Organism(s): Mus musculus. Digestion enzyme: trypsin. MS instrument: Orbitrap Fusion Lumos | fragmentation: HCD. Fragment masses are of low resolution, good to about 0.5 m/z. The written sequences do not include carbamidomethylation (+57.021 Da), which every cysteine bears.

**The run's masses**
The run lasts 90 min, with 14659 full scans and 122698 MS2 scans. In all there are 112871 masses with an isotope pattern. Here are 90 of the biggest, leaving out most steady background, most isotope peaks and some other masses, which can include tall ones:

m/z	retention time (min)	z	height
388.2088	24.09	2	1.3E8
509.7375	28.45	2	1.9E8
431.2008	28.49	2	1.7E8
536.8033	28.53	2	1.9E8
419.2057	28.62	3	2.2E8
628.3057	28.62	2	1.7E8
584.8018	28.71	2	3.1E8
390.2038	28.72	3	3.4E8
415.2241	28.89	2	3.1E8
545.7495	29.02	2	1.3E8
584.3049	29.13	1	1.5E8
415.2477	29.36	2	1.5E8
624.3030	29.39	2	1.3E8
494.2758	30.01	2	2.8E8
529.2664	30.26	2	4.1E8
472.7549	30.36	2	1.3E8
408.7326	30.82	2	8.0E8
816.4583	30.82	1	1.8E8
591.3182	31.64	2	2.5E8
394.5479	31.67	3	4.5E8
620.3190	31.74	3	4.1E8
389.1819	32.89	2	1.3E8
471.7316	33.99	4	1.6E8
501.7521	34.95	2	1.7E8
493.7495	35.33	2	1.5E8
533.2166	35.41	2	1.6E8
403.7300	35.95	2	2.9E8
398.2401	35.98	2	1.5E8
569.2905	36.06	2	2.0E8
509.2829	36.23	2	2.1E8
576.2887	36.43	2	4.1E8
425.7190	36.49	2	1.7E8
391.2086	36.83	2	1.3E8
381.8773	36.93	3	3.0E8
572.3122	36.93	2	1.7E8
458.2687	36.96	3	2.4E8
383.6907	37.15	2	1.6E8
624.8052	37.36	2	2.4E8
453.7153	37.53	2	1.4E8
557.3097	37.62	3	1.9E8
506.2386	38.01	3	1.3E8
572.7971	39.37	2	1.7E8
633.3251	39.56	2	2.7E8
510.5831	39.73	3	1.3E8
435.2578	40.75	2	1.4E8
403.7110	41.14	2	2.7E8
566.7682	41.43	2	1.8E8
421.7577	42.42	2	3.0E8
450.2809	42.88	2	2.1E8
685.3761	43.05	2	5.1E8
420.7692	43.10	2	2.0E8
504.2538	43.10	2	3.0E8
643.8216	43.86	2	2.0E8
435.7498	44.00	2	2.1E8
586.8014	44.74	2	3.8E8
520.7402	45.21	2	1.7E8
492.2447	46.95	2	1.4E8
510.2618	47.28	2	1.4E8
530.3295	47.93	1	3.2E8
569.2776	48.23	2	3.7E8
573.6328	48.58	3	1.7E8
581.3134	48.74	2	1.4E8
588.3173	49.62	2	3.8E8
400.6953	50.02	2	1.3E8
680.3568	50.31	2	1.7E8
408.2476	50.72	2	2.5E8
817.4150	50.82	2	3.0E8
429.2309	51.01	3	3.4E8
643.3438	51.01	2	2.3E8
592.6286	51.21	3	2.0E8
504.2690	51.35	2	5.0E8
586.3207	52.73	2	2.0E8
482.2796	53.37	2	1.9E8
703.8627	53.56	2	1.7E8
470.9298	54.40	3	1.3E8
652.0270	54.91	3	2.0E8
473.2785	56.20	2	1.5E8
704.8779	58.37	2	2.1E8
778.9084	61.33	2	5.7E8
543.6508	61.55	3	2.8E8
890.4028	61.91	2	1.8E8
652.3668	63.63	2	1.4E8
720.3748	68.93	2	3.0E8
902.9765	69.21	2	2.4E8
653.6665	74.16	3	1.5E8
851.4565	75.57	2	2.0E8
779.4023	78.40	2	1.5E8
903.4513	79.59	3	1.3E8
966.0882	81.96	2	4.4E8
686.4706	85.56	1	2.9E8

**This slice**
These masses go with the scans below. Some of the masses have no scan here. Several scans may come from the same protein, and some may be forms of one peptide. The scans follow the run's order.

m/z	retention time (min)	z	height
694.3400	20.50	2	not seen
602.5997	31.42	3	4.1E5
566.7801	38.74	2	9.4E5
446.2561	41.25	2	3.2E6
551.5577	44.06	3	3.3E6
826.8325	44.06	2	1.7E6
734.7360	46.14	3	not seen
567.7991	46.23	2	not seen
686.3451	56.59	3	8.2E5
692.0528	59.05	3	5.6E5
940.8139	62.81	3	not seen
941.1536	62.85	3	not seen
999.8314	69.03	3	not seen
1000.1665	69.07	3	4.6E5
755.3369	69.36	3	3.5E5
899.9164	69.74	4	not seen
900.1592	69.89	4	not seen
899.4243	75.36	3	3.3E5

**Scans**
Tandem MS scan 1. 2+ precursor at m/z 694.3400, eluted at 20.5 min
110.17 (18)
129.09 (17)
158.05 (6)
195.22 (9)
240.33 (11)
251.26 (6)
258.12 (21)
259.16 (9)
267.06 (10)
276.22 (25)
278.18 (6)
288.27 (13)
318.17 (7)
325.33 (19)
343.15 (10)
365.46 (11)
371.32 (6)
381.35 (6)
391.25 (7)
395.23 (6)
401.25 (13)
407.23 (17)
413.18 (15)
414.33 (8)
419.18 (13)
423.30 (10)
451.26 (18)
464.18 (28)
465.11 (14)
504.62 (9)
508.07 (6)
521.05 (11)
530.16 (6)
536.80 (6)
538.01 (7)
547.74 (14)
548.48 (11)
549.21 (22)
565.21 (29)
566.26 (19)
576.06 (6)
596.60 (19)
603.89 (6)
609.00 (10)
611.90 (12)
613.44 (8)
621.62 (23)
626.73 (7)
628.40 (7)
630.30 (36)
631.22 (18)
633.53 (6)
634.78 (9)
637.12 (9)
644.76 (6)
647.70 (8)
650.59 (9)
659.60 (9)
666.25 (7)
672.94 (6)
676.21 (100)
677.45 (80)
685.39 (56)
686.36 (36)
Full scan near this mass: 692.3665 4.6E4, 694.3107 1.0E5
Proposed sequence: KPYDSANAQHEK, probability 95%
Fragment ions:
110.17 (18) <H immonium>
129.09 (17) <y1-H2O>
158.05 (6) <unassigned>
195.22 (9) <unassigned>
240.33 (11) <unassigned>
251.26 (6) <unassigned>
258.12 (21) <y2-H2O>
259.16 (9) <unassigned>
267.06 (10) <unassigned>
276.22 (25) <y2>
278.18 (6) <unassigned>
288.27 (13) <unassigned>
318.17 (7) <unassigned>
325.33 (19) <unassigned>
343.15 (10) <unassigned>
365.46 (11) <unassigned>
371.32 (6) <b3-H2O>
381.35 (6) <unassigned>
391.25 (7) <unassigned>
395.23 (6) <y3-H2O>
401.25 (13) <unassigned>
407.23 (17) <unassigned>
413.18 (15) <y3>
414.33 (8) <unassigned>
419.18 (13) <unassigned>
423.30 (10) <unassigned>
451.26 (18) <unassigned>
464.18 (28) <unassigned>
465.11 (14) <unassigned>
504.62 (9) <unassigned>
508.07 (6) <unassigned>
521.05 (11) <unassigned>
530.16 (6) <unassigned>
536.80 (6) <unassigned>
538.01 (7) <unassigned>
547.74 (14) <unassigned>
548.48 (11) <unassigned>
549.21 (22) <unassigned>
565.21 (29) <unassigned>
566.26 (19) <unassigned>
576.06 (6) <unassigned>
596.60 (19) <unassigned>
603.89 (6) <unassigned>
609.00 (10) <unassigned>
611.90 (12) <unassigned>
613.44 (8) <unassigned>
621.62 (23) <unassigned>
626.73 (7) <unassigned>
628.40 (7) <unassigned>
630.30 (36) <y11^2+>
631.22 (18) <unassigned>
633.53 (6) <unassigned>
634.78 (9) <unassigned>
637.12 (9) <unassigned>
644.76 (6) <unassigned>
647.70 (8) <unassigned>
650.59 (9) <unassigned>
659.60 (9) <unassigned>
666.25 (7) <unassigned>
672.94 (6) <unassigned>
676.21 (100) <unassigned>
677.45 (80) <unassigned>
685.39 (56) <precursor-H2O^2+>
686.36 (36) <unassigned>

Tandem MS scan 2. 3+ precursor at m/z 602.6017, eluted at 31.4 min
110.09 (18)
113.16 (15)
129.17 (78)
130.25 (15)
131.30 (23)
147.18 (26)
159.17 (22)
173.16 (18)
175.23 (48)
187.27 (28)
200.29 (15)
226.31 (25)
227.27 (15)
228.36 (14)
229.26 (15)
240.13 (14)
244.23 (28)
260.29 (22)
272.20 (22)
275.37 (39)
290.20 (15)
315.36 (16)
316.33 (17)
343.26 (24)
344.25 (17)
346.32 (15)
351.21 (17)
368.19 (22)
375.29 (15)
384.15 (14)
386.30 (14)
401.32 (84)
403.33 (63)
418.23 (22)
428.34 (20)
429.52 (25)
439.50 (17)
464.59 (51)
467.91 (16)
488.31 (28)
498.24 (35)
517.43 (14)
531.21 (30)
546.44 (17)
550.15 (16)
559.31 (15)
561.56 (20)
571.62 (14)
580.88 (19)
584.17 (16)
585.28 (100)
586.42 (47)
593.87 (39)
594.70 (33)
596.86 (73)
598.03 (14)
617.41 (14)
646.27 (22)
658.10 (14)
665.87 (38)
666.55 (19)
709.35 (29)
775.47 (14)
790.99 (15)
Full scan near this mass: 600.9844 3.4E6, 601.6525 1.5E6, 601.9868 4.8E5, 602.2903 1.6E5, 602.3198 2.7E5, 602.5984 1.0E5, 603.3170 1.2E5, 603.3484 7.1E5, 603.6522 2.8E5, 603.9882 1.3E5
Proposed sequence: GTDDSPKN(deam)SQEDLQDR, probability 60% / GTDDSPKNSQ(deam)EDLQDR, probability 35%
Fragment ions (best match):
110.09 (18) <unassigned>
113.16 (15) <unassigned>
129.17 (78) <unassigned>
130.25 (15) <unassigned>
131.30 (23) <unassigned>
147.18 (26) <unassigned>
159.17 (22) <b2>
173.16 (18) <unassigned>
175.23 (48) <y1>
187.27 (28) <unassigned>
200.29 (15) <unassigned>
226.31 (25) <unassigned>
227.27 (15) <unassigned>
228.36 (14) <unassigned>
229.26 (15) <unassigned>
240.13 (14) <unassigned>
244.23 (28) <unassigned>
260.29 (22) <unassigned>
272.20 (22) <unassigned>
275.37 (39) <unassigned>
290.20 (15) <y2>
315.36 (16) <unassigned>
316.33 (17) <unassigned>
343.26 (24) <unassigned>
344.25 (17) <unassigned>
346.32 (15) <unassigned>
351.21 (17) <b7^2+>
368.19 (22) <unassigned>
375.29 (15) <unassigned>
384.15 (14) <unassigned>
386.30 (14) <unassigned>
401.32 (84) <unassigned>
403.33 (63) <unassigned>
418.23 (22) <y3>
428.34 (20) <unassigned>
429.52 (25) <unassigned>
439.50 (17) <unassigned>
464.59 (51) <unassigned>
467.91 (16) <unassigned>
488.31 (28) <unassigned>
498.24 (35) <unassigned>
517.43 (14) <unassigned>
531.21 (30) <y4>
546.44 (17) <unassigned>
550.15 (16) <unassigned>
559.31 (15) <unassigned>
561.56 (20) <unassigned>
571.62 (14) <unassigned>
580.88 (19) <b11^2+>
584.17 (16) <unassigned>
585.28 (100) <unassigned>
586.42 (47) <unassigned>
593.87 (39) <unassigned>
594.70 (33) <unassigned>
596.86 (73) <precursor-H2O^3+>
598.03 (14) <unassigned>
617.41 (14) <y10^2+>
646.27 (22) <y5>
658.10 (14) <unassigned>
665.87 (38) <y11^2+>
666.55 (19) <unassigned>
709.35 (29) <y12^2+>
775.47 (14) <y6>
790.99 (15) <unassigned>

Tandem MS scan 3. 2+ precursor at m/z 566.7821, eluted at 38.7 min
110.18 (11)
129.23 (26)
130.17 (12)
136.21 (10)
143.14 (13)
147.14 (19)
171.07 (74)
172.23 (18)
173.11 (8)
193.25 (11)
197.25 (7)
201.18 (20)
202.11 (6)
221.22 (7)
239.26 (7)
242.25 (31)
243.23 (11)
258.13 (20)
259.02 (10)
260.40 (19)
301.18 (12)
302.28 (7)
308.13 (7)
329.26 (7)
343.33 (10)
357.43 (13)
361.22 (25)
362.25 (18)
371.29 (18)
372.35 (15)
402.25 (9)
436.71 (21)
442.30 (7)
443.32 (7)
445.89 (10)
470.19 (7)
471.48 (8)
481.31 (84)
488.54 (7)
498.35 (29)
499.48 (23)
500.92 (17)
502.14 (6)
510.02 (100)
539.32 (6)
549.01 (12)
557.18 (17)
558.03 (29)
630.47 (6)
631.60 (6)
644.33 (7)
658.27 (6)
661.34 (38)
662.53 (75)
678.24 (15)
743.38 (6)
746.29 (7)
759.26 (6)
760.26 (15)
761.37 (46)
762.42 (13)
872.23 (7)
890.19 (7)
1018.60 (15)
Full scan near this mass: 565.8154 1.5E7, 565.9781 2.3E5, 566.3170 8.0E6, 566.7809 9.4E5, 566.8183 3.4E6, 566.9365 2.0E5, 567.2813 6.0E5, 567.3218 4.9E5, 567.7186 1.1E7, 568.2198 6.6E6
Proposed sequence: LGDAGSGEEGLK, probability 70%
Fragment ions:
110.18 (11) <unassigned>
129.23 (26) <unassigned>
130.17 (12) <unassigned>
136.21 (10) <unassigned>
143.14 (13) <a2>
147.14 (19) <y1>
171.07 (74) <b2>
172.23 (18) <unassigned>
173.11 (8) <unassigned>
193.25 (11) <unassigned>
197.25 (7) <unassigned>
201.18 (20) <unassigned>
202.11 (6) <unassigned>
221.22 (7) <unassigned>
239.26 (7) <unassigned>
242.25 (31) <y2-H2O>
243.23 (11) <unassigned>
258.13 (20) <a3>
259.02 (10) <unassigned>
260.40 (19) <y2>
301.18 (12) <unassigned>
302.28 (7) <unassigned>
308.13 (7) <unassigned>
329.26 (7) <a4>
343.33 (10) <unassigned>
357.43 (13) <unassigned>
361.22 (25) <unassigned>
362.25 (18) <unassigned>
371.29 (18) <unassigned>
372.35 (15) <unassigned>
402.25 (9) <unassigned>
436.71 (21) <unassigned>
442.30 (7) <unassigned>
443.32 (7) <unassigned>
445.89 (10) <unassigned>
470.19 (7) <unassigned>
471.48 (8) <unassigned>
481.31 (84) <unassigned>
488.54 (7) <unassigned>
498.35 (29) <unassigned>
499.48 (23) <unassigned>
500.92 (17) <unassigned>
502.14 (6) <unassigned>
510.02 (100) <y11^2+>
539.32 (6) <unassigned>
549.01 (12) <unassigned>
557.18 (17) <unassigned>
558.03 (29) <unassigned>
630.47 (6) <unassigned>
631.60 (6) <unassigned>
644.33 (7) <unassigned>
658.27 (6) <unassigned>
661.34 (38) <unassigned>
662.53 (75) <unassigned>
678.24 (15) <unassigned>
743.38 (6) <unassigned>
746.29 (7) <unassigned>
759.26 (6) <y8-NH3>
760.26 (15) <unassigned>
761.37 (46) <unassigned>
762.42 (13) <unassigned>
872.23 (7) <unassigned>
890.19 (7) <unassigned>
1018.60 (15) <unassigned>

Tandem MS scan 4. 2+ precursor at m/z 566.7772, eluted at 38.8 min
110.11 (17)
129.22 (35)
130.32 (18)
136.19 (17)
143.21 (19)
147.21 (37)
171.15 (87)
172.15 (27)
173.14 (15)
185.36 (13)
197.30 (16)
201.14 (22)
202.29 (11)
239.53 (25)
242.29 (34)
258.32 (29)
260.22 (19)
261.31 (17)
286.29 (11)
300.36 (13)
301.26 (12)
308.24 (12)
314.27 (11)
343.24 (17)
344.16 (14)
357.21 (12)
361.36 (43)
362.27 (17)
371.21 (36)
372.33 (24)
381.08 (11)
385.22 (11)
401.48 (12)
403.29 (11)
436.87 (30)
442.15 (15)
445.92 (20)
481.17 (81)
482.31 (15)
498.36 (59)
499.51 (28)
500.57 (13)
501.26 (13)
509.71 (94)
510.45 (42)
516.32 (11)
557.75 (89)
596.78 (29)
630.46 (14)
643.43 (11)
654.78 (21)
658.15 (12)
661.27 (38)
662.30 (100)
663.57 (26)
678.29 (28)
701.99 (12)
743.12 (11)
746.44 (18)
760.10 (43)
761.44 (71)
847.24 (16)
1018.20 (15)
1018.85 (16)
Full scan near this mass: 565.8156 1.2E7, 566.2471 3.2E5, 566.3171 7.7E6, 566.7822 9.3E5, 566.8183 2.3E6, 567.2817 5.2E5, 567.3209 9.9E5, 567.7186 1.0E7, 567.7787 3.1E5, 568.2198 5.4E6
Proposed sequence: LGDAGSGEEGLK, probability 99%
Fragment ions:
110.11 (17) <unassigned>
129.22 (35) <y1-H2O>
130.32 (18) <unassigned>
136.19 (17) <unassigned>
143.21 (19) <a2>
147.21 (37) <y1>
171.15 (87) <b2>
172.15 (27) <unassigned>
173.14 (15) <unassigned>
185.36 (13) <unassigned>
197.30 (16) <unassigned>
201.14 (22) <unassigned>
202.29 (11) <unassigned>
239.53 (25) <unassigned>
242.29 (34) <y2-H2O>
258.32 (29) <a3>
260.22 (19) <y2>
261.31 (17) <unassigned>
286.29 (11) <b3>
300.36 (13) <unassigned>
301.26 (12) <unassigned>
308.24 (12) <unassigned>
314.27 (11) <unassigned>
343.24 (17) <unassigned>
344.16 (14) <unassigned>
357.21 (12) <b4>
361.36 (43) <unassigned>
362.27 (17) <unassigned>
371.21 (36) <unassigned>
372.33 (24) <unassigned>
381.08 (11) <unassigned>
385.22 (11) <unassigned>
401.48 (12) <unassigned>
403.29 (11) <unassigned>
436.87 (30) <unassigned>
442.15 (15) <unassigned>
445.92 (20) <unassigned>
481.17 (81) <unassigned>
482.31 (15) <unassigned>
498.36 (59) <unassigned>
499.51 (28) <unassigned>
500.57 (13) <unassigned>
501.26 (13) <b6>
509.71 (94) <unassigned>
510.45 (42) <y11^2+>
516.32 (11) <unassigned>
557.75 (89) <precursor-H2O^2+>
596.78 (29) <unassigned>
630.46 (14) <unassigned>
643.43 (11) <unassigned>
654.78 (21) <unassigned>
658.15 (12) <unassigned>
661.27 (38) <unassigned>
662.30 (100) <unassigned>
663.57 (26) <unassigned>
678.29 (28) <unassigned>
701.99 (12) <unassigned>
743.12 (11) <unassigned>
746.44 (18) <unassigned>
760.10 (43) <unassigned>
761.44 (71) <unassigned>
847.24 (16) <unassigned>
1018.20 (15) <unassigned>
1018.85 (16) <unassigned>

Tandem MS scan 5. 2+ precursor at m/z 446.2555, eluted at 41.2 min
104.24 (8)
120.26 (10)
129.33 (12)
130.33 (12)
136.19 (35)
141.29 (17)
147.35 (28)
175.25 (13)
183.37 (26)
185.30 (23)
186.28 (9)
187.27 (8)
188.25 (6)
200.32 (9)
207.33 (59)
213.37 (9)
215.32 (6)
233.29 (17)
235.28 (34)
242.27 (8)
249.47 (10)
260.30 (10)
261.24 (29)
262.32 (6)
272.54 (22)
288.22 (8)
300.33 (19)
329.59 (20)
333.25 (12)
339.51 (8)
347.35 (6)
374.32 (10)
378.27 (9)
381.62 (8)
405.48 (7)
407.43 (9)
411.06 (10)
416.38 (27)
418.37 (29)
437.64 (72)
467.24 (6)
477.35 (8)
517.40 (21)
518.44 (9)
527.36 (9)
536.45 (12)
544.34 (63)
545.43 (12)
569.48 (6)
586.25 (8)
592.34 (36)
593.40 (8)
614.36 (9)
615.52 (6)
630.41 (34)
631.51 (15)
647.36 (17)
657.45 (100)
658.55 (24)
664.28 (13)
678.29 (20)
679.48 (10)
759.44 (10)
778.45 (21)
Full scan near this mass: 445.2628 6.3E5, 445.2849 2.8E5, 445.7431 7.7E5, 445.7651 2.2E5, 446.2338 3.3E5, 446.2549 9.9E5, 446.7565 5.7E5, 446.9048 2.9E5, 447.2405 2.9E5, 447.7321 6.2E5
Proposed sequence: unknown

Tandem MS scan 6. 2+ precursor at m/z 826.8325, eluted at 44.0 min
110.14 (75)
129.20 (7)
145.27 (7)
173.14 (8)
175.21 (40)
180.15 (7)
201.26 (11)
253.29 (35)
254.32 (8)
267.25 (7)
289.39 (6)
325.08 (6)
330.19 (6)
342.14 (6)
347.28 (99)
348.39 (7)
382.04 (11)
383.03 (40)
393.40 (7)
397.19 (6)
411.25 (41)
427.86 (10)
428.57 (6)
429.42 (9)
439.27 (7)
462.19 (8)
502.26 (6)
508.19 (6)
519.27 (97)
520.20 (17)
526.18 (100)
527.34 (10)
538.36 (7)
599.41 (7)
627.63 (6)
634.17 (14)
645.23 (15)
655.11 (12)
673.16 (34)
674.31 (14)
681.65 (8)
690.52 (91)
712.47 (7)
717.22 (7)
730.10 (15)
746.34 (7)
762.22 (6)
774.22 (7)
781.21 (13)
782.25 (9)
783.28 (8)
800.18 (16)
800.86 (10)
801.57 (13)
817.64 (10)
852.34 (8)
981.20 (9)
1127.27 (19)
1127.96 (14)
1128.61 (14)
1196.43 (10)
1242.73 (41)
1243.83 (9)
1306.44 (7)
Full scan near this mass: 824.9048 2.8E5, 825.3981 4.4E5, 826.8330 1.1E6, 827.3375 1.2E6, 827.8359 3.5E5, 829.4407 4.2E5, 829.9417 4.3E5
Proposed sequence: SGEHDFGAAFDGDGDR, probability 99%
Fragment ions:
110.14 (75) <H immonium>
129.20 (7) <unassigned>
145.27 (7) <b2>
173.14 (8) <unassigned>
175.21 (40) <y1>
180.15 (7) <unassigned>
201.26 (11) <unassigned>
253.29 (35) <unassigned>
254.32 (8) <unassigned>
267.25 (7) <unassigned>
289.39 (6) <unassigned>
325.08 (6) <unassigned>
330.19 (6) <y3-NH3>
342.14 (6) <unassigned>
347.28 (99) <y3>
348.39 (7) <unassigned>
382.04 (11) <unassigned>
383.03 (40) <unassigned>
393.40 (7) <b4-H2O>
397.19 (6) <unassigned>
411.25 (41) <b4>
427.86 (10) <unassigned>
428.57 (6) <unassigned>
429.42 (9) <unassigned>
439.27 (7) <unassigned>
462.19 (8) <y4>
502.26 (6) <y5-NH3>
508.19 (6) <b5-H2O>
519.27 (97) <y5>
520.20 (17) <y5 M+1>
526.18 (100) <b5>
527.34 (10) <b5 M+1>
538.36 (7) <unassigned>
599.41 (7) <unassigned>
627.63 (6) <unassigned>
634.17 (14) <y6>
645.23 (15) <a6>
655.11 (12) <b6-H2O>
673.16 (34) <b6>
674.31 (14) <b6 M+1>
681.65 (8) <unassigned>
690.52 (91) <y13^2+>
712.47 (7) <b7-H2O>
717.22 (7) <unassigned>
730.10 (15) <b7>
746.34 (7) <unassigned>
762.22 (6) <unassigned>
774.22 (7) <unassigned>
781.21 (13) <y7>
782.25 (9) <unassigned>
783.28 (8) <unassigned>
800.18 (16) <unassigned>
800.86 (10) <unassigned>
801.57 (13) <b8>
817.64 (10) <precursor-H2O^2+>
852.34 (8) <y8>
981.20 (9) <unassigned>
1127.27 (19) <y11>
1127.96 (14) <unassigned>
1128.61 (14) <unassigned>
1196.43 (10) <unassigned>
1242.73 (41) <y12>
1243.83 (9) <y12 M+1>
1306.44 (7) <b13>

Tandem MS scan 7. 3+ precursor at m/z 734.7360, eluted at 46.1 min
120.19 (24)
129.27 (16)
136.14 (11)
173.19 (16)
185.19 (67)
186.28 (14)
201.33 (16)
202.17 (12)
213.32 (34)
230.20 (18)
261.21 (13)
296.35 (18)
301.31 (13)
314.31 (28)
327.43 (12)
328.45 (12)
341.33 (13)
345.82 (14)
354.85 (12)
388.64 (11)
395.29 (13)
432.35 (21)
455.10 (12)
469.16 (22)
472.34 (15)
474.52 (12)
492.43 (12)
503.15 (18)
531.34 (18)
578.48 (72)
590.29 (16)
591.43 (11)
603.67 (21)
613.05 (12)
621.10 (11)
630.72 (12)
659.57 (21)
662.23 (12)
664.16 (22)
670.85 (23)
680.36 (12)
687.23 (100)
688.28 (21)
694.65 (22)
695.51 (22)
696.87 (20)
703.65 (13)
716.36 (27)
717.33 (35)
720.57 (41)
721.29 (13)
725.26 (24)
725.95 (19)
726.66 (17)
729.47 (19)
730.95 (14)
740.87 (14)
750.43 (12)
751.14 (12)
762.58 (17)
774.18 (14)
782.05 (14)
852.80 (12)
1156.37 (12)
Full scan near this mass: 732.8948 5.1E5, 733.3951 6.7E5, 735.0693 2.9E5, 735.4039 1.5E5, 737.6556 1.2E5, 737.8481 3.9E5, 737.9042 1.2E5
Proposed sequence: IVTVK(carb)TQAYPDQKPGTSGLR, probability 85%
Fragment ions:
120.19 (24) <unassigned>
129.27 (16) <unassigned>
136.14 (11) <Y immonium>
173.19 (16) <unassigned>
185.19 (67) <a2>
186.28 (14) <unassigned>
201.33 (16) <unassigned>
202.17 (12) <unassigned>
213.32 (34) <b2>
230.20 (18) <unassigned>
261.21 (13) <unassigned>
296.35 (18) <unassigned>
301.31 (13) <unassigned>
314.31 (28) <b3>
327.43 (12) <unassigned>
328.45 (12) <unassigned>
341.33 (13) <unassigned>
345.82 (14) <unassigned>
354.85 (12) <unassigned>
388.64 (11) <unassigned>
395.29 (13) <b4-H2O>
432.35 (21) <y4>
455.10 (12) <unassigned>
469.16 (22) <unassigned>
472.34 (15) <unassigned>
474.52 (12) <unassigned>
492.43 (12) <unassigned>
503.15 (18) <unassigned>
531.34 (18) <unassigned>
578.48 (72) <y11^2+>
590.29 (16) <y6>
591.43 (11) <unassigned>
603.67 (21) <unassigned>
613.05 (12) <unassigned>
621.10 (11) <unassigned>
630.72 (12) <b11^2+ or y17^3+>
659.57 (21) <unassigned>
662.23 (12) <unassigned>
664.16 (22) <unassigned>
670.85 (23) <unassigned>
680.36 (12) <unassigned>
687.23 (100) <y7>
688.28 (21) <y7 M+1>
694.65 (22) <b12^2+>
695.51 (22) <y13^2+>
696.87 (20) <unassigned>
703.65 (13) <unassigned>
716.36 (27) <unassigned>
717.33 (35) <unassigned>
720.57 (41) <unassigned>
721.29 (13) <unassigned>
725.26 (24) <unassigned>
725.95 (19) <unassigned>
726.66 (17) <unassigned>
729.47 (19) <unassigned>
730.95 (14) <unassigned>
740.87 (14) <unassigned>
750.43 (12) <unassigned>
751.14 (12) <unassigned>
762.58 (17) <unassigned>
774.18 (14) <unassigned>
782.05 (14) <unassigned>
852.80 (12) <unassigned>
1156.37 (12) <unassigned>

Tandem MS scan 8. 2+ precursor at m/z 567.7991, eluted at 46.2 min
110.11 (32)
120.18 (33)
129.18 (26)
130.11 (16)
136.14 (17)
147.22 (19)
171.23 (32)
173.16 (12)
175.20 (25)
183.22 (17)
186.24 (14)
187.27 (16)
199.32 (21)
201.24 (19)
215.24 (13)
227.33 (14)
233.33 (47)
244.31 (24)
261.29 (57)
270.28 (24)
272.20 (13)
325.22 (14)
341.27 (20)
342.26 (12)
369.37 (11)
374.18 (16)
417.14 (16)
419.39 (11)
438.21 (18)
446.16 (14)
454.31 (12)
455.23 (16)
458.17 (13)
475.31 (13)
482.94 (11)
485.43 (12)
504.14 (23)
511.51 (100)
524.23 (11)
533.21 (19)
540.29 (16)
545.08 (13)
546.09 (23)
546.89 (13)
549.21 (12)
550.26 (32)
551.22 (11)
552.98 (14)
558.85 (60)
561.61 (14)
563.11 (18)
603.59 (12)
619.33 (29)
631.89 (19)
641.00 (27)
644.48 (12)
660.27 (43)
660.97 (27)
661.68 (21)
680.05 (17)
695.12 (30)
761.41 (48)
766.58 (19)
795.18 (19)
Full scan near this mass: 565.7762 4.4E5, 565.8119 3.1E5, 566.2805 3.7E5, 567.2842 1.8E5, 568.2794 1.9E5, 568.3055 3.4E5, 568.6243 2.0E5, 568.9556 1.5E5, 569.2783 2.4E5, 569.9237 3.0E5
Proposed sequence: FLITGADQNR, probability 99%
Fragment ions:
110.11 (32) <unassigned>
120.18 (33) <unassigned>
129.18 (26) <unassigned>
130.11 (16) <unassigned>
136.14 (17) <unassigned>
147.22 (19) <unassigned>
171.23 (32) <unassigned>
173.16 (12) <unassigned>
175.20 (25) <y1>
183.22 (17) <unassigned>
186.24 (14) <unassigned>
187.27 (16) <unassigned>
199.32 (21) <unassigned>
201.24 (19) <unassigned>
215.24 (13) <unassigned>
227.33 (14) <unassigned>
233.33 (47) <a2>
244.31 (24) <unassigned>
261.29 (57) <b2>
270.28 (24) <unassigned>
272.20 (13) <y2-NH3>
325.22 (14) <unassigned>
341.27 (20) <unassigned>
342.26 (12) <unassigned>
369.37 (11) <unassigned>
374.18 (16) <b3>
417.14 (16) <y3>
419.39 (11) <unassigned>
438.21 (18) <unassigned>
446.16 (14) <unassigned>
454.31 (12) <unassigned>
455.23 (16) <unassigned>
458.17 (13) <unassigned>
475.31 (13) <b4>
482.94 (11) <unassigned>
485.43 (12) <unassigned>
504.14 (23) <unassigned>
511.51 (100) <unassigned>
524.23 (11) <unassigned>
533.21 (19) <unassigned>
540.29 (16) <unassigned>
545.08 (13) <unassigned>
546.09 (23) <unassigned>
546.89 (13) <unassigned>
549.21 (12) <unassigned>
550.26 (32) <unassigned>
551.22 (11) <unassigned>
552.98 (14) <unassigned>
558.85 (60) <precursor-H2O^2+>
561.61 (14) <unassigned>
563.11 (18) <unassigned>
603.59 (12) <b6 or y5>
619.33 (29) <unassigned>
631.89 (19) <unassigned>
641.00 (27) <unassigned>
644.48 (12) <unassigned>
660.27 (43) <y6>
660.97 (27) <unassigned>
661.68 (21) <unassigned>
680.05 (17) <unassigned>
695.12 (30) <unassigned>
761.41 (48) <y7>
766.58 (19) <unassigned>
795.18 (19) <unassigned>

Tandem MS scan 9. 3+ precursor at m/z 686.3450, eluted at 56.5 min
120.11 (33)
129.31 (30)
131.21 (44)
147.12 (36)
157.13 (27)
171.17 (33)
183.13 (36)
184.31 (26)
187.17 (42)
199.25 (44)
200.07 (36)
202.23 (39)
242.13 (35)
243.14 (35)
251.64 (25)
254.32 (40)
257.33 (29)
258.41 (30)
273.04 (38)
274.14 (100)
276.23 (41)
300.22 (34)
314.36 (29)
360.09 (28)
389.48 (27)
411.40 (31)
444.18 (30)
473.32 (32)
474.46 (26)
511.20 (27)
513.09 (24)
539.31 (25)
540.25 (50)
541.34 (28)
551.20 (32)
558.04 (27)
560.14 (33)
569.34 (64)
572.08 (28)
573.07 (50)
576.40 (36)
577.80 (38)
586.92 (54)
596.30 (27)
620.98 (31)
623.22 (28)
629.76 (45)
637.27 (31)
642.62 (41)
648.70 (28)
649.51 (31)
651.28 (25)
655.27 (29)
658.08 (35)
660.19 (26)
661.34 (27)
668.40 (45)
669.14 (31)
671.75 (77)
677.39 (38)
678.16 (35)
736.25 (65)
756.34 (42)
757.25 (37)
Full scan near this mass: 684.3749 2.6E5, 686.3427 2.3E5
Proposed sequence: LCAQLEGLQSTVTDHVER at M+1, probability 85%
Fragment ions:
120.11 (33) <unassigned>
129.31 (30) <unassigned>
131.21 (44) <unassigned>
147.12 (36) <unassigned>
157.13 (27) <y1-H2O>
171.17 (33) <unassigned>
183.13 (36) <unassigned>
184.31 (26) <unassigned>
187.17 (42) <unassigned>
199.25 (44) <unassigned>
200.07 (36) <unassigned>
202.23 (39) <unassigned>
242.13 (35) <unassigned>
243.14 (35) <unassigned>
251.64 (25) <unassigned>
254.32 (40) <unassigned>
257.33 (29) <unassigned>
258.41 (30) <unassigned>
273.04 (38) <unassigned>
274.14 (100) <b2>
276.23 (41) <unassigned>
300.22 (34) <unassigned>
314.36 (29) <unassigned>
360.09 (28) <unassigned>
389.48 (27) <unassigned>
411.40 (31) <unassigned>
444.18 (30) <unassigned>
473.32 (32) <b4>
474.46 (26) <unassigned>
511.20 (27) <unassigned>
513.09 (24) <unassigned>
539.31 (25) <unassigned>
540.25 (50) <y4>
541.34 (28) <unassigned>
551.20 (32) <unassigned>
558.04 (27) <unassigned>
560.14 (33) <unassigned>
569.34 (64) <unassigned>
572.08 (28) <unassigned>
573.07 (50) <unassigned>
576.40 (36) <unassigned>
577.80 (38) <unassigned>
586.92 (54) <unassigned>
596.30 (27) <unassigned>
620.98 (31) <unassigned>
623.22 (28) <unassigned>
629.76 (45) <unassigned>
637.27 (31) <unassigned>
642.62 (41) <unassigned>
648.70 (28) <unassigned>
649.51 (31) <unassigned>
651.28 (25) <b12^2+>
655.27 (29) <y5>
658.08 (35) <unassigned>
660.19 (26) <unassigned>
661.34 (27) <unassigned>
668.40 (45) <unassigned>
669.14 (31) <unassigned>
671.75 (77) <y12^2+>
677.39 (38) <unassigned>
678.16 (35) <unassigned>
736.25 (65) <y13^2+>
756.34 (42) <y6>
757.25 (37) <unassigned>

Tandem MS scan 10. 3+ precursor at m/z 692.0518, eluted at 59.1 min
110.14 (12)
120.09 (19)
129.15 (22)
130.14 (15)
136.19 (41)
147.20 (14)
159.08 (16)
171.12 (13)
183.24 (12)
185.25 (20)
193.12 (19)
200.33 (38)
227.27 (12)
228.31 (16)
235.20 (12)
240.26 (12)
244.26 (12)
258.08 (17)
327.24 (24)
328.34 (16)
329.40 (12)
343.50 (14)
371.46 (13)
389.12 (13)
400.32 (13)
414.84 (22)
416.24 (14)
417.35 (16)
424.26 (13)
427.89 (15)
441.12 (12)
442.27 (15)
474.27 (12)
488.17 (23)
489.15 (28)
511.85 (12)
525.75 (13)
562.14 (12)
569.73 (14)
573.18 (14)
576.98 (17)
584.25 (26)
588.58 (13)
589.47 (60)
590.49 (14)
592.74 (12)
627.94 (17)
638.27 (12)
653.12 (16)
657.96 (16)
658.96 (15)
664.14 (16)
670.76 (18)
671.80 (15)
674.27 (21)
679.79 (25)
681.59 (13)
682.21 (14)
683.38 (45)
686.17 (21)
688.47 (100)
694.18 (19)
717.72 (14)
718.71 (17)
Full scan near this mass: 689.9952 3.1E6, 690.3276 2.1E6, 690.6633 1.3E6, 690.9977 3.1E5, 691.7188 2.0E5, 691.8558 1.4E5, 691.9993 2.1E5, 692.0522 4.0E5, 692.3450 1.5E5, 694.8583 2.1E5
Proposed sequence: EKYPSLQVIGGNVVTAAQAK at M+1, probability 35%
Fragment ions:
110.14 (12) <unassigned>
120.09 (19) <unassigned>
129.15 (22) <unassigned>
130.14 (15) <unassigned>
136.19 (41) <Y immonium>
147.20 (14) <y1>
159.08 (16) <unassigned>
171.12 (13) <unassigned>
183.24 (12) <unassigned>
185.25 (20) <unassigned>
193.12 (19) <unassigned>
200.33 (38) <y2-H2O>
227.27 (12) <unassigned>
228.31 (16) <unassigned>
235.20 (12) <unassigned>
240.26 (12) <unassigned>
244.26 (12) <unassigned>
258.08 (17) <b2>
327.24 (24) <unassigned>
328.34 (16) <unassigned>
329.40 (12) <unassigned>
343.50 (14) <unassigned>
371.46 (13) <unassigned>
389.12 (13) <unassigned>
400.32 (13) <unassigned>
414.84 (22) <unassigned>
416.24 (14) <unassigned>
417.35 (16) <y4>
424.26 (13) <unassigned>
427.89 (15) <unassigned>
441.12 (12) <unassigned>
442.27 (15) <unassigned>
474.27 (12) <unassigned>
488.17 (23) <y5>
489.15 (28) <unassigned>
511.85 (12) <unassigned>
525.75 (13) <unassigned>
562.14 (12) <unassigned>
569.73 (14) <unassigned>
573.18 (14) <unassigned>
576.98 (17) <unassigned>
584.25 (26) <unassigned>
588.58 (13) <unassigned>
589.47 (60) <y6>
590.49 (14) <y6 M+1>
592.74 (12) <unassigned>
627.94 (17) <unassigned>
638.27 (12) <unassigned>
653.12 (16) <unassigned>
657.96 (16) <unassigned>
658.96 (15) <unassigned>
664.14 (16) <unassigned>
670.76 (18) <unassigned>
671.80 (15) <unassigned>
674.27 (21) <unassigned>
679.79 (25) <unassigned>
681.59 (13) <unassigned>
682.21 (14) <unassigned>
683.38 (45) <unassigned>
686.17 (21) <unassigned>
688.47 (100) <y7>
694.18 (19) <unassigned>
717.72 (14) <unassigned>
718.71 (17) <unassigned>

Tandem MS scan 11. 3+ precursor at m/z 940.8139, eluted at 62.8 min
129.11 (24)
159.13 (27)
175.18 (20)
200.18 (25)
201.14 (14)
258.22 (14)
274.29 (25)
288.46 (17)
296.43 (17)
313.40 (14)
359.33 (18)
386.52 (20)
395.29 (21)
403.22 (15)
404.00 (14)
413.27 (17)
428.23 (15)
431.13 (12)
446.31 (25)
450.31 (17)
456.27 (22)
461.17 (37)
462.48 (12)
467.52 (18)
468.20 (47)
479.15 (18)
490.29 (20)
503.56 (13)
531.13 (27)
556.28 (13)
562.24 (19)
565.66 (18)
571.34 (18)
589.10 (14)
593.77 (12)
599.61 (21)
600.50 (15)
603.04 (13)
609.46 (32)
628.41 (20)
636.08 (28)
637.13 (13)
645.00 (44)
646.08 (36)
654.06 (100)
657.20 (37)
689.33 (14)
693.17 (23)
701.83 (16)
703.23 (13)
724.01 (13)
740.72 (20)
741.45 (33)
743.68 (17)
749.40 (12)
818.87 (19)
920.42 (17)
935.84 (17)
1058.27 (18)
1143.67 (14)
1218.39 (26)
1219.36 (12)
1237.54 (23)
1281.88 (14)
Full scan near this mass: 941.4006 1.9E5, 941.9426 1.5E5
Proposed sequence: QKEVNENFAIDLIAQQPVNEVEHR, probability 85%
Fragment ions:
129.11 (24) <b2^2+>
159.13 (27) <unassigned>
175.18 (20) <y1>
200.18 (25) <unassigned>
201.14 (14) <unassigned>
258.22 (14) <unassigned>
274.29 (25) <unassigned>
288.46 (17) <unassigned>
296.43 (17) <unassigned>
313.40 (14) <unassigned>
359.33 (18) <unassigned>
386.52 (20) <unassigned>
395.29 (21) <unassigned>
403.22 (15) <unassigned>
404.00 (14) <unassigned>
413.27 (17) <unassigned>
428.23 (15) <unassigned>
431.13 (12) <unassigned>
446.31 (25) <unassigned>
450.31 (17) <unassigned>
456.27 (22) <unassigned>
461.17 (37) <unassigned>
462.48 (12) <unassigned>
467.52 (18) <unassigned>
468.20 (47) <b4-NH3 or y12-H2O^3+>
479.15 (18) <unassigned>
490.29 (20) <y8^2+>
503.56 (13) <unassigned>
531.13 (27) <unassigned>
556.28 (13) <unassigned>
562.24 (19) <unassigned>
565.66 (18) <unassigned>
571.34 (18) <a5>
589.10 (14) <unassigned>
593.77 (12) <unassigned>
599.61 (21) <unassigned>
600.50 (15) <unassigned>
603.04 (13) <unassigned>
609.46 (32) <unassigned>
628.41 (20) <unassigned>
636.08 (28) <unassigned>
637.13 (13) <unassigned>
645.00 (44) <b11^2+>
646.08 (36) <unassigned>
654.06 (100) <y11^2+>
657.20 (37) <unassigned>
689.33 (14) <unassigned>
693.17 (23) <unassigned>
701.83 (16) <unassigned>
703.23 (13) <unassigned>
724.01 (13) <unassigned>
740.72 (20) <unassigned>
741.45 (33) <y19^3+>
743.68 (17) <unassigned>
749.40 (12) <unassigned>
818.87 (19) <unassigned>
920.42 (17) <unassigned>
935.84 (17) <unassigned>
1058.27 (18) <unassigned>
1143.67 (14) <unassigned>
1218.39 (26) <y21^2+>
1219.36 (12) <unassigned>
1237.54 (23) <unassigned>
1281.88 (14) <unassigned>

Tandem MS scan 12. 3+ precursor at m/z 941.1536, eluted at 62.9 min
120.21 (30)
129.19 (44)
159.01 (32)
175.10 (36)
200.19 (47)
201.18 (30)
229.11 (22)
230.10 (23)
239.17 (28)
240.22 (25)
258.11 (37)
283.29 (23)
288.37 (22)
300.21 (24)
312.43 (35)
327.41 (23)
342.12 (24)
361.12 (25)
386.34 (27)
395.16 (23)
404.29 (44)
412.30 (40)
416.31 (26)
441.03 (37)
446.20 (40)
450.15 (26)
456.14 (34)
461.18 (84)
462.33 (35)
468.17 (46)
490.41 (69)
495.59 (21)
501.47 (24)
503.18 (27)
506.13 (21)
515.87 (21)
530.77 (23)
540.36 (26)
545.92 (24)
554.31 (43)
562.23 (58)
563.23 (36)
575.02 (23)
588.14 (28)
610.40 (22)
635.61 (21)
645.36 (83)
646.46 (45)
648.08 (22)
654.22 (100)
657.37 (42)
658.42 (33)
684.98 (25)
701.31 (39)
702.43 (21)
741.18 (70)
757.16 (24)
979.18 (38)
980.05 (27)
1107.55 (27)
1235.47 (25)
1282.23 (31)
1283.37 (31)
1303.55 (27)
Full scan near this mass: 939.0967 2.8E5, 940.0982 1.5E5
Proposed sequence: QKEVNENFAIDLIAQQPVNEVEHR at M+1, probability 85%
Fragment ions:
120.21 (30) <unassigned>
129.19 (44) <b2^2+>
159.01 (32) <unassigned>
175.10 (36) <y1>
200.19 (47) <unassigned>
201.18 (30) <unassigned>
229.11 (22) <a2>
230.10 (23) <unassigned>
239.17 (28) <b2-H2O>
240.22 (25) <unassigned>
258.11 (37) <unassigned>
283.29 (23) <unassigned>
288.37 (22) <unassigned>
300.21 (24) <b5^2+>
312.43 (35) <unassigned>
327.41 (23) <unassigned>
342.12 (24) <unassigned>
361.12 (25) <unassigned>
386.34 (27) <unassigned>
395.16 (23) <unassigned>
404.29 (44) <unassigned>
412.30 (40) <unassigned>
416.31 (26) <unassigned>
441.03 (37) <y3>
446.20 (40) <unassigned>
450.15 (26) <unassigned>
456.14 (34) <unassigned>
461.18 (84) <unassigned>
462.33 (35) <unassigned>
468.17 (46) <unassigned>
490.41 (69) <y8^2+>
495.59 (21) <b8^2+>
501.47 (24) <unassigned>
503.18 (27) <unassigned>
506.13 (21) <unassigned>
515.87 (21) <unassigned>
530.77 (23) <b9^2+>
540.36 (26) <y4>
545.92 (24) <unassigned>
554.31 (43) <y9^2+>
562.23 (58) <unassigned>
563.23 (36) <unassigned>
575.02 (23) <unassigned>
588.14 (28) <unassigned>
610.40 (22) <unassigned>
635.61 (21) <unassigned>
645.36 (83) <unassigned>
646.46 (45) <unassigned>
648.08 (22) <unassigned>
654.22 (100) <unassigned>
657.37 (42) <unassigned>
658.42 (33) <unassigned>
684.98 (25) <unassigned>
701.31 (39) <b12^2+>
702.43 (21) <unassigned>
741.18 (70) <unassigned>
757.16 (24) <unassigned>
979.18 (38) <y8>
980.05 (27) <y8 M+1>
1107.55 (27) <y9>
1235.47 (25) <y10>
1282.23 (31) <unassigned>
1283.37 (31) <unassigned>
1303.55 (27) <unassigned>

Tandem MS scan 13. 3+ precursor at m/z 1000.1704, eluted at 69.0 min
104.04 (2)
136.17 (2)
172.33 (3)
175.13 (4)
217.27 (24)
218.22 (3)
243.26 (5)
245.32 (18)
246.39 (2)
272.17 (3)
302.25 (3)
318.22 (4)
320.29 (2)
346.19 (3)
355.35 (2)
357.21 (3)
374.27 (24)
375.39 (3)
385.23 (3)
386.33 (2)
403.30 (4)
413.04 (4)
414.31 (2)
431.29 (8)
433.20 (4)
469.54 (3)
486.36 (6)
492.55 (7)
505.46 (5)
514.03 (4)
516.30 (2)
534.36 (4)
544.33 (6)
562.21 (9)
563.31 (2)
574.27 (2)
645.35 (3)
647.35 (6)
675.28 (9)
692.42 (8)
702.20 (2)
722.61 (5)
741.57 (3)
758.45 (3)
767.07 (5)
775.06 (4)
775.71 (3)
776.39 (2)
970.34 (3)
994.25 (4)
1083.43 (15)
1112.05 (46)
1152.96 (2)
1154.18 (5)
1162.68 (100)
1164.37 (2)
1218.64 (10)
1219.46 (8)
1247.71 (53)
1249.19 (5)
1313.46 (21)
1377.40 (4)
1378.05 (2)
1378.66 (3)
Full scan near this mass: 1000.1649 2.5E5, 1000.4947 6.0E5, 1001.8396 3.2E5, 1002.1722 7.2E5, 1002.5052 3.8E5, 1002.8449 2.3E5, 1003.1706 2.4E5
Proposed sequence: no reliable match

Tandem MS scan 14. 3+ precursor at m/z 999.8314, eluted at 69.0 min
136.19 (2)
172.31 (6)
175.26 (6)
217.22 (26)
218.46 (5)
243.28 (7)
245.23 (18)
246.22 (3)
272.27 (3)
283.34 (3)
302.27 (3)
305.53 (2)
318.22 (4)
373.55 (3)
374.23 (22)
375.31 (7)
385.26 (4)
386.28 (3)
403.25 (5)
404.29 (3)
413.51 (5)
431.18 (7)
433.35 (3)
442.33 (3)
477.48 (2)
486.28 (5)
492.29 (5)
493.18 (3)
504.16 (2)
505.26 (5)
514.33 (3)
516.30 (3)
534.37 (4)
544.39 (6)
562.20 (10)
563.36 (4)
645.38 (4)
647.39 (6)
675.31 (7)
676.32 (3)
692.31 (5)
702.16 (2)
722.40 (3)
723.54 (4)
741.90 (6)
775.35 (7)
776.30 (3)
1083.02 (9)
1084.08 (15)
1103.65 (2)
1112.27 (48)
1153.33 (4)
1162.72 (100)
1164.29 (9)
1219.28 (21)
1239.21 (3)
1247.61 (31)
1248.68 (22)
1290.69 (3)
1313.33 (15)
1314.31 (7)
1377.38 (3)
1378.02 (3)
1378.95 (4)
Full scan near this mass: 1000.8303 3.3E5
Proposed sequence: MLEMGITGPEGHVLSRPEELEAEAVFR, probability 90%
Fragment ions:
136.19 (2) <unassigned>
172.31 (6) <unassigned>
175.26 (6) <y1>
217.22 (26) <a2>
218.46 (5) <unassigned>
243.28 (7) <unassigned>
245.23 (18) <b2>
246.22 (3) <unassigned>
272.27 (3) <unassigned>
283.34 (3) <unassigned>
302.27 (3) <unassigned>
305.53 (2) <unassigned>
318.22 (4) <unassigned>
373.55 (3) <unassigned>
374.23 (22) <b3>
375.31 (7) <b3 M+1>
385.26 (4) <unassigned>
386.28 (3) <unassigned>
403.25 (5) <y3-H2O>
404.29 (3) <unassigned>
413.51 (5) <unassigned>
431.18 (7) <unassigned>
433.35 (3) <unassigned>
442.33 (3) <unassigned>
477.48 (2) <unassigned>
486.28 (5) <unassigned>
492.29 (5) <y4>
493.18 (3) <unassigned>
504.16 (2) <unassigned>
505.26 (5) <b4>
514.33 (3) <unassigned>
516.30 (3) <unassigned>
534.37 (4) <unassigned>
544.39 (6) <unassigned>
562.20 (10) <b5>
563.36 (4) <b5 M+1>
645.38 (4) <y11^2+>
647.39 (6) <unassigned>
675.31 (7) <b6>
676.32 (3) <b6 M+1>
692.31 (5) <y6>
702.16 (2) <unassigned>
722.40 (3) <unassigned>
723.54 (4) <y12^2+>
741.90 (6) <unassigned>
775.35 (7) <unassigned>
776.30 (3) <unassigned>
1083.02 (9) <y19^2+>
1084.08 (15) <unassigned>
1103.65 (2) <unassigned>
1112.27 (48) <unassigned>
1153.33 (4) <unassigned>
1162.72 (100) <unassigned>
1164.29 (9) <unassigned>
1219.28 (21) <unassigned>
1239.21 (3) <unassigned>
1247.61 (31) <y23^2+>
1248.68 (22) <unassigned>
1290.69 (3) <unassigned>
1313.33 (15) <unassigned>
1314.31 (7) <unassigned>
1377.38 (3) <y25^2+>
1378.02 (3) <unassigned>
1378.95 (4) <unassigned>

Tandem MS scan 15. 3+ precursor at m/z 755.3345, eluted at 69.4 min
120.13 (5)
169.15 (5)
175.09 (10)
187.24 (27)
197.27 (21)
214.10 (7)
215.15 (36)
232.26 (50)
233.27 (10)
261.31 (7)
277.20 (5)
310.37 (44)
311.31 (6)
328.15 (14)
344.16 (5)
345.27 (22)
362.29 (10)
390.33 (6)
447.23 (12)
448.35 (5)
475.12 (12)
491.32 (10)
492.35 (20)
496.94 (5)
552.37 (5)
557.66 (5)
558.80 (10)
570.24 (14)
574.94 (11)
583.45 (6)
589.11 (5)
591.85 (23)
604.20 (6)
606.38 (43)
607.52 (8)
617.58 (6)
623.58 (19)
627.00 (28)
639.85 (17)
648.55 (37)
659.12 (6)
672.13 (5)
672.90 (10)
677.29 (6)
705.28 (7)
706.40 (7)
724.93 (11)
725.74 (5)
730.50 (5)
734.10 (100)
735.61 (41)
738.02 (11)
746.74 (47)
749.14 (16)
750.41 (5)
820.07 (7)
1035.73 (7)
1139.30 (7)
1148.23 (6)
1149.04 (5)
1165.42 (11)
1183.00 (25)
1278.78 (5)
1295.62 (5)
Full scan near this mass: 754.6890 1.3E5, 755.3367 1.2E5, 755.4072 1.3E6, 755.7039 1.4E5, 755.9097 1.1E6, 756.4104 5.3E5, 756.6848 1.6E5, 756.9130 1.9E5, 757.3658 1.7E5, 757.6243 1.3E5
Proposed sequence: N(deam)PDFHGYDSDPVVDVWNMR, probability 85% / NPDFHGYDSDPVVDVWNMR at M+1, probability 10%
Fragment ions (best match):
120.13 (5) <F immonium>
169.15 (5) <unassigned>
175.09 (10) <y1>
187.24 (27) <unassigned>
197.27 (21) <unassigned>
214.10 (7) <unassigned>
215.15 (36) <unassigned>
232.26 (50) <unassigned>
233.27 (10) <unassigned>
261.31 (7) <unassigned>
277.20 (5) <unassigned>
310.37 (44) <unassigned>
311.31 (6) <unassigned>
328.15 (14) <b3>
344.16 (5) <unassigned>
345.27 (22) <unassigned>
362.29 (10) <unassigned>
390.33 (6) <unassigned>
447.23 (12) <a4>
448.35 (5) <unassigned>
475.12 (12) <b4>
491.32 (10) <unassigned>
492.35 (20) <unassigned>
496.94 (5) <unassigned>
552.37 (5) <unassigned>
557.66 (5) <unassigned>
558.80 (10) <unassigned>
570.24 (14) <unassigned>
574.94 (11) <unassigned>
583.45 (6) <unassigned>
589.11 (5) <unassigned>
591.85 (23) <unassigned>
604.20 (6) <unassigned>
606.38 (43) <y4>
607.52 (8) <y4 M+1>
617.58 (6) <unassigned>
623.58 (19) <b11^2+>
627.00 (28) <unassigned>
639.85 (17) <unassigned>
648.55 (37) <unassigned>
659.12 (6) <unassigned>
672.13 (5) <unassigned>
672.90 (10) <unassigned>
677.29 (6) <unassigned>
705.28 (7) <y5>
706.40 (7) <unassigned>
724.93 (11) <unassigned>
725.74 (5) <unassigned>
730.50 (5) <unassigned>
734.10 (100) <unassigned>
735.61 (41) <unassigned>
738.02 (11) <unassigned>
746.74 (47) <unassigned>
749.14 (16) <unassigned>
750.41 (5) <unassigned>
820.07 (7) <unassigned>
1035.73 (7) <unassigned>
1139.30 (7) <unassigned>
1148.23 (6) <unassigned>
1149.04 (5) <unassigned>
1165.42 (11) <unassigned>
1183.00 (25) <unassigned>
1278.78 (5) <unassigned>
1295.62 (5) <unassigned>

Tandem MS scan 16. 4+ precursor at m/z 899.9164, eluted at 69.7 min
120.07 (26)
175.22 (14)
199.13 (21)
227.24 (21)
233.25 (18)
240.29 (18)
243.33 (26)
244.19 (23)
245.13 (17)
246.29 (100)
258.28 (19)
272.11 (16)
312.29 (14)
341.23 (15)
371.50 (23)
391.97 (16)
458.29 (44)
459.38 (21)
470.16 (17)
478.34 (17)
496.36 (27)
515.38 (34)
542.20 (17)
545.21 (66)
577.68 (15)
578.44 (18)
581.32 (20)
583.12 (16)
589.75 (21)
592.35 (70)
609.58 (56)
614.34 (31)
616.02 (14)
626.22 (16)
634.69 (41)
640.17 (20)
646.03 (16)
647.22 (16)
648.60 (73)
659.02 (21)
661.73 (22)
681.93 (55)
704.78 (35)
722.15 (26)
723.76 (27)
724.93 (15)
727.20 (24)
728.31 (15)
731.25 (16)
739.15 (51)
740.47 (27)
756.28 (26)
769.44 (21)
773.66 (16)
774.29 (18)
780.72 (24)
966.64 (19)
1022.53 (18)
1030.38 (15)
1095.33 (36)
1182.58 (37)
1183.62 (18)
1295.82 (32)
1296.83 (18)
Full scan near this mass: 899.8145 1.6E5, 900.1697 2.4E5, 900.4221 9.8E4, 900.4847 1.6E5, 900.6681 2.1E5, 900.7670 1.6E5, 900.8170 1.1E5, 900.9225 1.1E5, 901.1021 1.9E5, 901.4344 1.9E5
Proposed sequence: FLSEHPGGEEVLLEQAGADATESFEDVGHSPDAR, probability 99%
Fragment ions:
120.07 (26) <F immonium>
175.22 (14) <y1>
199.13 (21) <unassigned>
227.24 (21) <unassigned>
233.25 (18) <a2>
240.29 (18) <unassigned>
243.33 (26) <unassigned>
244.19 (23) <unassigned>
245.13 (17) <unassigned>
246.29 (100) <y2>
258.28 (19) <unassigned>
272.11 (16) <unassigned>
312.29 (14) <unassigned>
341.23 (15) <unassigned>
371.50 (23) <unassigned>
391.97 (16) <unassigned>
458.29 (44) <y4>
459.38 (21) <unassigned>
470.16 (17) <unassigned>
478.34 (17) <unassigned>
496.36 (27) <unassigned>
515.38 (34) <unassigned>
542.20 (17) <b10^2+ or y10^2+>
545.21 (66) <y5>
577.68 (15) <unassigned>
578.44 (18) <unassigned>
581.32 (20) <unassigned>
583.12 (16) <unassigned>
589.75 (21) <unassigned>
592.35 (70) <unassigned>
609.58 (56) <unassigned>
614.34 (31) <b5>
616.02 (14) <unassigned>
626.22 (16) <unassigned>
634.69 (41) <unassigned>
640.17 (20) <unassigned>
646.03 (16) <unassigned>
647.22 (16) <unassigned>
648.60 (73) <b12^2+>
659.02 (21) <y12^2+>
661.73 (22) <unassigned>
681.93 (55) <unassigned>
704.78 (35) <b13^2+>
722.15 (26) <unassigned>
723.76 (27) <unassigned>
724.93 (15) <unassigned>
727.20 (24) <unassigned>
728.31 (15) <unassigned>
731.25 (16) <unassigned>
739.15 (51) <y7>
740.47 (27) <unassigned>
756.28 (26) <unassigned>
769.44 (21) <b14^2+>
773.66 (16) <unassigned>
774.29 (18) <unassigned>
780.72 (24) <unassigned>
966.64 (19) <y19^2+>
1022.53 (18) <unassigned>
1030.38 (15) <y20^2+>
1095.33 (36) <y21^2+>
1182.58 (37) <b11>
1183.62 (18) <b11 M+1>
1295.82 (32) <b12>
1296.83 (18) <b12 M+1>

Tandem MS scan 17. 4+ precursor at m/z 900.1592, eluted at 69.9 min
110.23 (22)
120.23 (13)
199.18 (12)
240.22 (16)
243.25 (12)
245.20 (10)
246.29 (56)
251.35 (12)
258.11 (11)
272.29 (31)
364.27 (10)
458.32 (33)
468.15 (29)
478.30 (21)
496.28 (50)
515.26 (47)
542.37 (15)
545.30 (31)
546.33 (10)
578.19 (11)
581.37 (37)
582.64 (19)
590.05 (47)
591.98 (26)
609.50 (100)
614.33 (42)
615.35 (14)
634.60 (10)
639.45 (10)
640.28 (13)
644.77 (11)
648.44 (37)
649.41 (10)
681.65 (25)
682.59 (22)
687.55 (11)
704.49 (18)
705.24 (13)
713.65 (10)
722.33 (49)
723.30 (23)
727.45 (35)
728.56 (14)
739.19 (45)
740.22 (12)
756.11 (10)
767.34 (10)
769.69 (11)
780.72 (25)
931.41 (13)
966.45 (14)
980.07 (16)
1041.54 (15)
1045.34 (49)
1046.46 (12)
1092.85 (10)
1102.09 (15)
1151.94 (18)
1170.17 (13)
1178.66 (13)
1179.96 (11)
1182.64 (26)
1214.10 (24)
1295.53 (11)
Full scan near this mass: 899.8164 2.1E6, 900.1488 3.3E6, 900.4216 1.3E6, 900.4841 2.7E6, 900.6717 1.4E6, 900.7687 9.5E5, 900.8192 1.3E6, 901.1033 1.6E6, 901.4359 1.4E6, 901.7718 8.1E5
Proposed sequence: FLSEHPGGEEVLLEQ(deam)AGADATESFEDVGHSPDAR, probability 50% / FLSEHPGGEEVLLEQAGADATESFEDVGHSPDAR at M+1, probability 25%
Fragment ions (best match):
110.23 (22) <H immonium>
120.23 (13) <F immonium>
199.18 (12) <unassigned>
240.22 (16) <unassigned>
243.25 (12) <b2-H2O>
245.20 (10) <unassigned>
246.29 (56) <y2>
251.35 (12) <unassigned>
258.11 (11) <unassigned>
272.29 (31) <unassigned>
364.27 (10) <unassigned>
458.32 (33) <y4>
468.15 (29) <unassigned>
478.30 (21) <unassigned>
496.28 (50) <unassigned>
515.26 (47) <unassigned>
542.37 (15) <unassigned>
545.30 (31) <y5>
546.33 (10) <y5 M+1>
578.19 (11) <unassigned>
581.37 (37) <unassigned>
582.64 (19) <unassigned>
590.05 (47) <unassigned>
591.98 (26) <b11^2+>
609.50 (100) <unassigned>
614.33 (42) <b5>
615.35 (14) <b5 M+1>
634.60 (10) <unassigned>
639.45 (10) <unassigned>
640.28 (13) <unassigned>
644.77 (11) <y19^3+>
648.44 (37) <b12^2+>
649.41 (10) <unassigned>
681.65 (25) <unassigned>
682.59 (22) <unassigned>
687.55 (11) <unassigned>
704.49 (18) <unassigned>
705.24 (13) <unassigned>
713.65 (10) <unassigned>
722.33 (49) <unassigned>
723.30 (23) <unassigned>
727.45 (35) <unassigned>
728.56 (14) <unassigned>
739.19 (45) <unassigned>
740.22 (12) <unassigned>
756.11 (10) <unassigned>
767.34 (10) <unassigned>
769.69 (11) <b14^2+>
780.72 (25) <unassigned>
931.41 (13) <unassigned>
966.45 (14) <y19^2+>
980.07 (16) <unassigned>
1041.54 (15) <unassigned>
1045.34 (49) <unassigned>
1046.46 (12) <unassigned>
1092.85 (10) <unassigned>
1102.09 (15) <unassigned>
1151.94 (18) <y22^2+>
1170.17 (13) <unassigned>
1178.66 (13) <unassigned>
1179.96 (11) <unassigned>
1182.64 (26) <b11>
1214.10 (24) <unassigned>
1295.53 (11) <unassigned>

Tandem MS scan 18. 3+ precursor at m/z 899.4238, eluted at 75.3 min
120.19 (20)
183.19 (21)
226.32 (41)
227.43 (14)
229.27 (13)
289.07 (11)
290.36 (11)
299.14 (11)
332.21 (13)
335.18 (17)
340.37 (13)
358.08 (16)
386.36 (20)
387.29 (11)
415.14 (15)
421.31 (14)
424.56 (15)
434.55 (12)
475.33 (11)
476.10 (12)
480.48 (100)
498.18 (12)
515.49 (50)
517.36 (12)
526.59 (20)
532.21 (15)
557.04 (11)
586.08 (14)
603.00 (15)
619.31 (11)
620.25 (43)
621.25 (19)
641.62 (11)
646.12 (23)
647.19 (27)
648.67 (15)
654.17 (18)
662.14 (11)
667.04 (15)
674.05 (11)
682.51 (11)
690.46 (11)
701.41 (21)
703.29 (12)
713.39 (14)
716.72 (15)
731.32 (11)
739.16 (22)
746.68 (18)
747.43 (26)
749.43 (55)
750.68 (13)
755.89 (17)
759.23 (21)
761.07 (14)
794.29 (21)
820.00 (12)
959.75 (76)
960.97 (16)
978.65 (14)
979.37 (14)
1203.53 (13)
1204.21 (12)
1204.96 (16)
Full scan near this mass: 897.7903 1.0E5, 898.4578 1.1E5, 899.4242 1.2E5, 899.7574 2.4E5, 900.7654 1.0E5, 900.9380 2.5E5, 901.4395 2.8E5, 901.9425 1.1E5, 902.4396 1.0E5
Proposed sequence: KCGETAFIAPQCEMIPIEWVCR at M+1, probability 85% / KCGETAFIAPQ(deam)CEMIPIEWVCR, probability 5%
Fragment ions (best match):
120.19 (20) <F immonium>
183.19 (21) <unassigned>
226.32 (41) <unassigned>
227.43 (14) <unassigned>
229.27 (13) <unassigned>
289.07 (11) <b2>
290.36 (11) <unassigned>
299.14 (11) <unassigned>
332.21 (13) <unassigned>
335.18 (17) <y2>
340.37 (13) <unassigned>
358.08 (16) <unassigned>
386.36 (20) <unassigned>
387.29 (11) <unassigned>
415.14 (15) <unassigned>
421.31 (14) <unassigned>
424.56 (15) <unassigned>
434.55 (12) <unassigned>
475.33 (11) <b4>
476.10 (12) <unassigned>
480.48 (100) <y7^2+>
498.18 (12) <unassigned>
515.49 (50) <unassigned>
517.36 (12) <unassigned>
526.59 (20) <unassigned>
532.21 (15) <unassigned>
557.04 (11) <unassigned>
586.08 (14) <unassigned>
603.00 (15) <unassigned>
619.31 (11) <a6>
620.25 (43) <y4>
621.25 (19) <y4 M+1>
641.62 (11) <unassigned>
646.12 (23) <unassigned>
647.19 (27) <b6>
648.67 (15) <unassigned>
654.17 (18) <unassigned>
662.14 (11) <unassigned>
667.04 (15) <y10^2+>
674.05 (11) <unassigned>
682.51 (11) <b12^2+>
690.46 (11) <unassigned>
701.41 (21) <unassigned>
703.29 (12) <unassigned>
713.39 (14) <unassigned>
716.72 (15) <unassigned>
731.32 (11) <y5-H2O>
739.16 (22) <unassigned>
746.68 (18) <b13^2+ or y11^2+>
747.43 (26) <unassigned>
749.43 (55) <y5>
750.68 (13) <unassigned>
755.89 (17) <unassigned>
759.23 (21) <unassigned>
761.07 (14) <unassigned>
794.29 (21) <b7>
820.00 (12) <unassigned>
959.75 (76) <y7>
960.97 (16) <unassigned>
978.65 (14) <b9>
979.37 (14) <unassigned>
1203.53 (13) <y9 or b11>
1204.21 (12) <y20^2+>
1204.96 (16) <unassigned>

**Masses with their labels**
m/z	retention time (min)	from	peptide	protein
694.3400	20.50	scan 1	KPYDSANAQHEK	Elmod2
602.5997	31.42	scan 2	GTDDSPKN(deam)SQEDLQDR (site uncertain)	Tceal3 (or a close relative)
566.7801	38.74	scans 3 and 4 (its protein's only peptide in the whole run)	LGDAGSGEEGLK	Cramp1 (rests on one peptide)
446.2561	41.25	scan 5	unknown	-
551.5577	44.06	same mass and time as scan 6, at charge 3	SGEHDFGAAFDGDGDR	Pgm1
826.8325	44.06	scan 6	SGEHDFGAAFDGDGDR	Pgm1
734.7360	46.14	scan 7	IVTVK(carb)TQAYPDQKPGTSGLR	Pgm1
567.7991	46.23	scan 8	FLITGADQNR	Edc4
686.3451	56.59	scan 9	LCAQLEGLQSTVTDHVER at M+1	Edc4
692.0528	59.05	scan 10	EKYPSLQVIGGNVVTAAQAK at M+1 (only a guess)	Impdh2, if the peptide is right
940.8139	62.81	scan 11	QKEVNENFAIDLIAQQPVNEVEHR	Ndufs6
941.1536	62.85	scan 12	QKEVNENFAIDLIAQQPVNEVEHR at M+1	Ndufs6
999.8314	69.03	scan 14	MLEMGITGPEGHVLSRPEELEAEAVFR	Dpysl3
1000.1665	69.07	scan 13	unknown	-
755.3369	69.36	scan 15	N(deam)PDFHGYDSDPVVDVWNMR	Ndufb11
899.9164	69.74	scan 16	FLSEHPGGEEVLLEQAGADATESFEDVGHSPDAR	Cyb5b
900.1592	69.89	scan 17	FLSEHPGGEEVLLEQ(deam)AGADATESFEDVGHSPDAR (only a guess)	Cyb5b, if the peptide is right
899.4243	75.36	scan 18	KCGETAFIAPQCEMIPIEWVCR at M+1	Paics

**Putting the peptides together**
- Scans 6 and 7: 2 peptides of Phosphoglucomutase-1 (Pgm1, Q9D0F9). These scans cover residues 4-23 and 278-293 of its 562 residues.
- Scans 8 and 9: 2 peptides of Enhancer of mRNA-decapping protein 4 (Edc4, Q3UJB9). These scans cover residues 369-378 and 980-997 of its 1406 residues.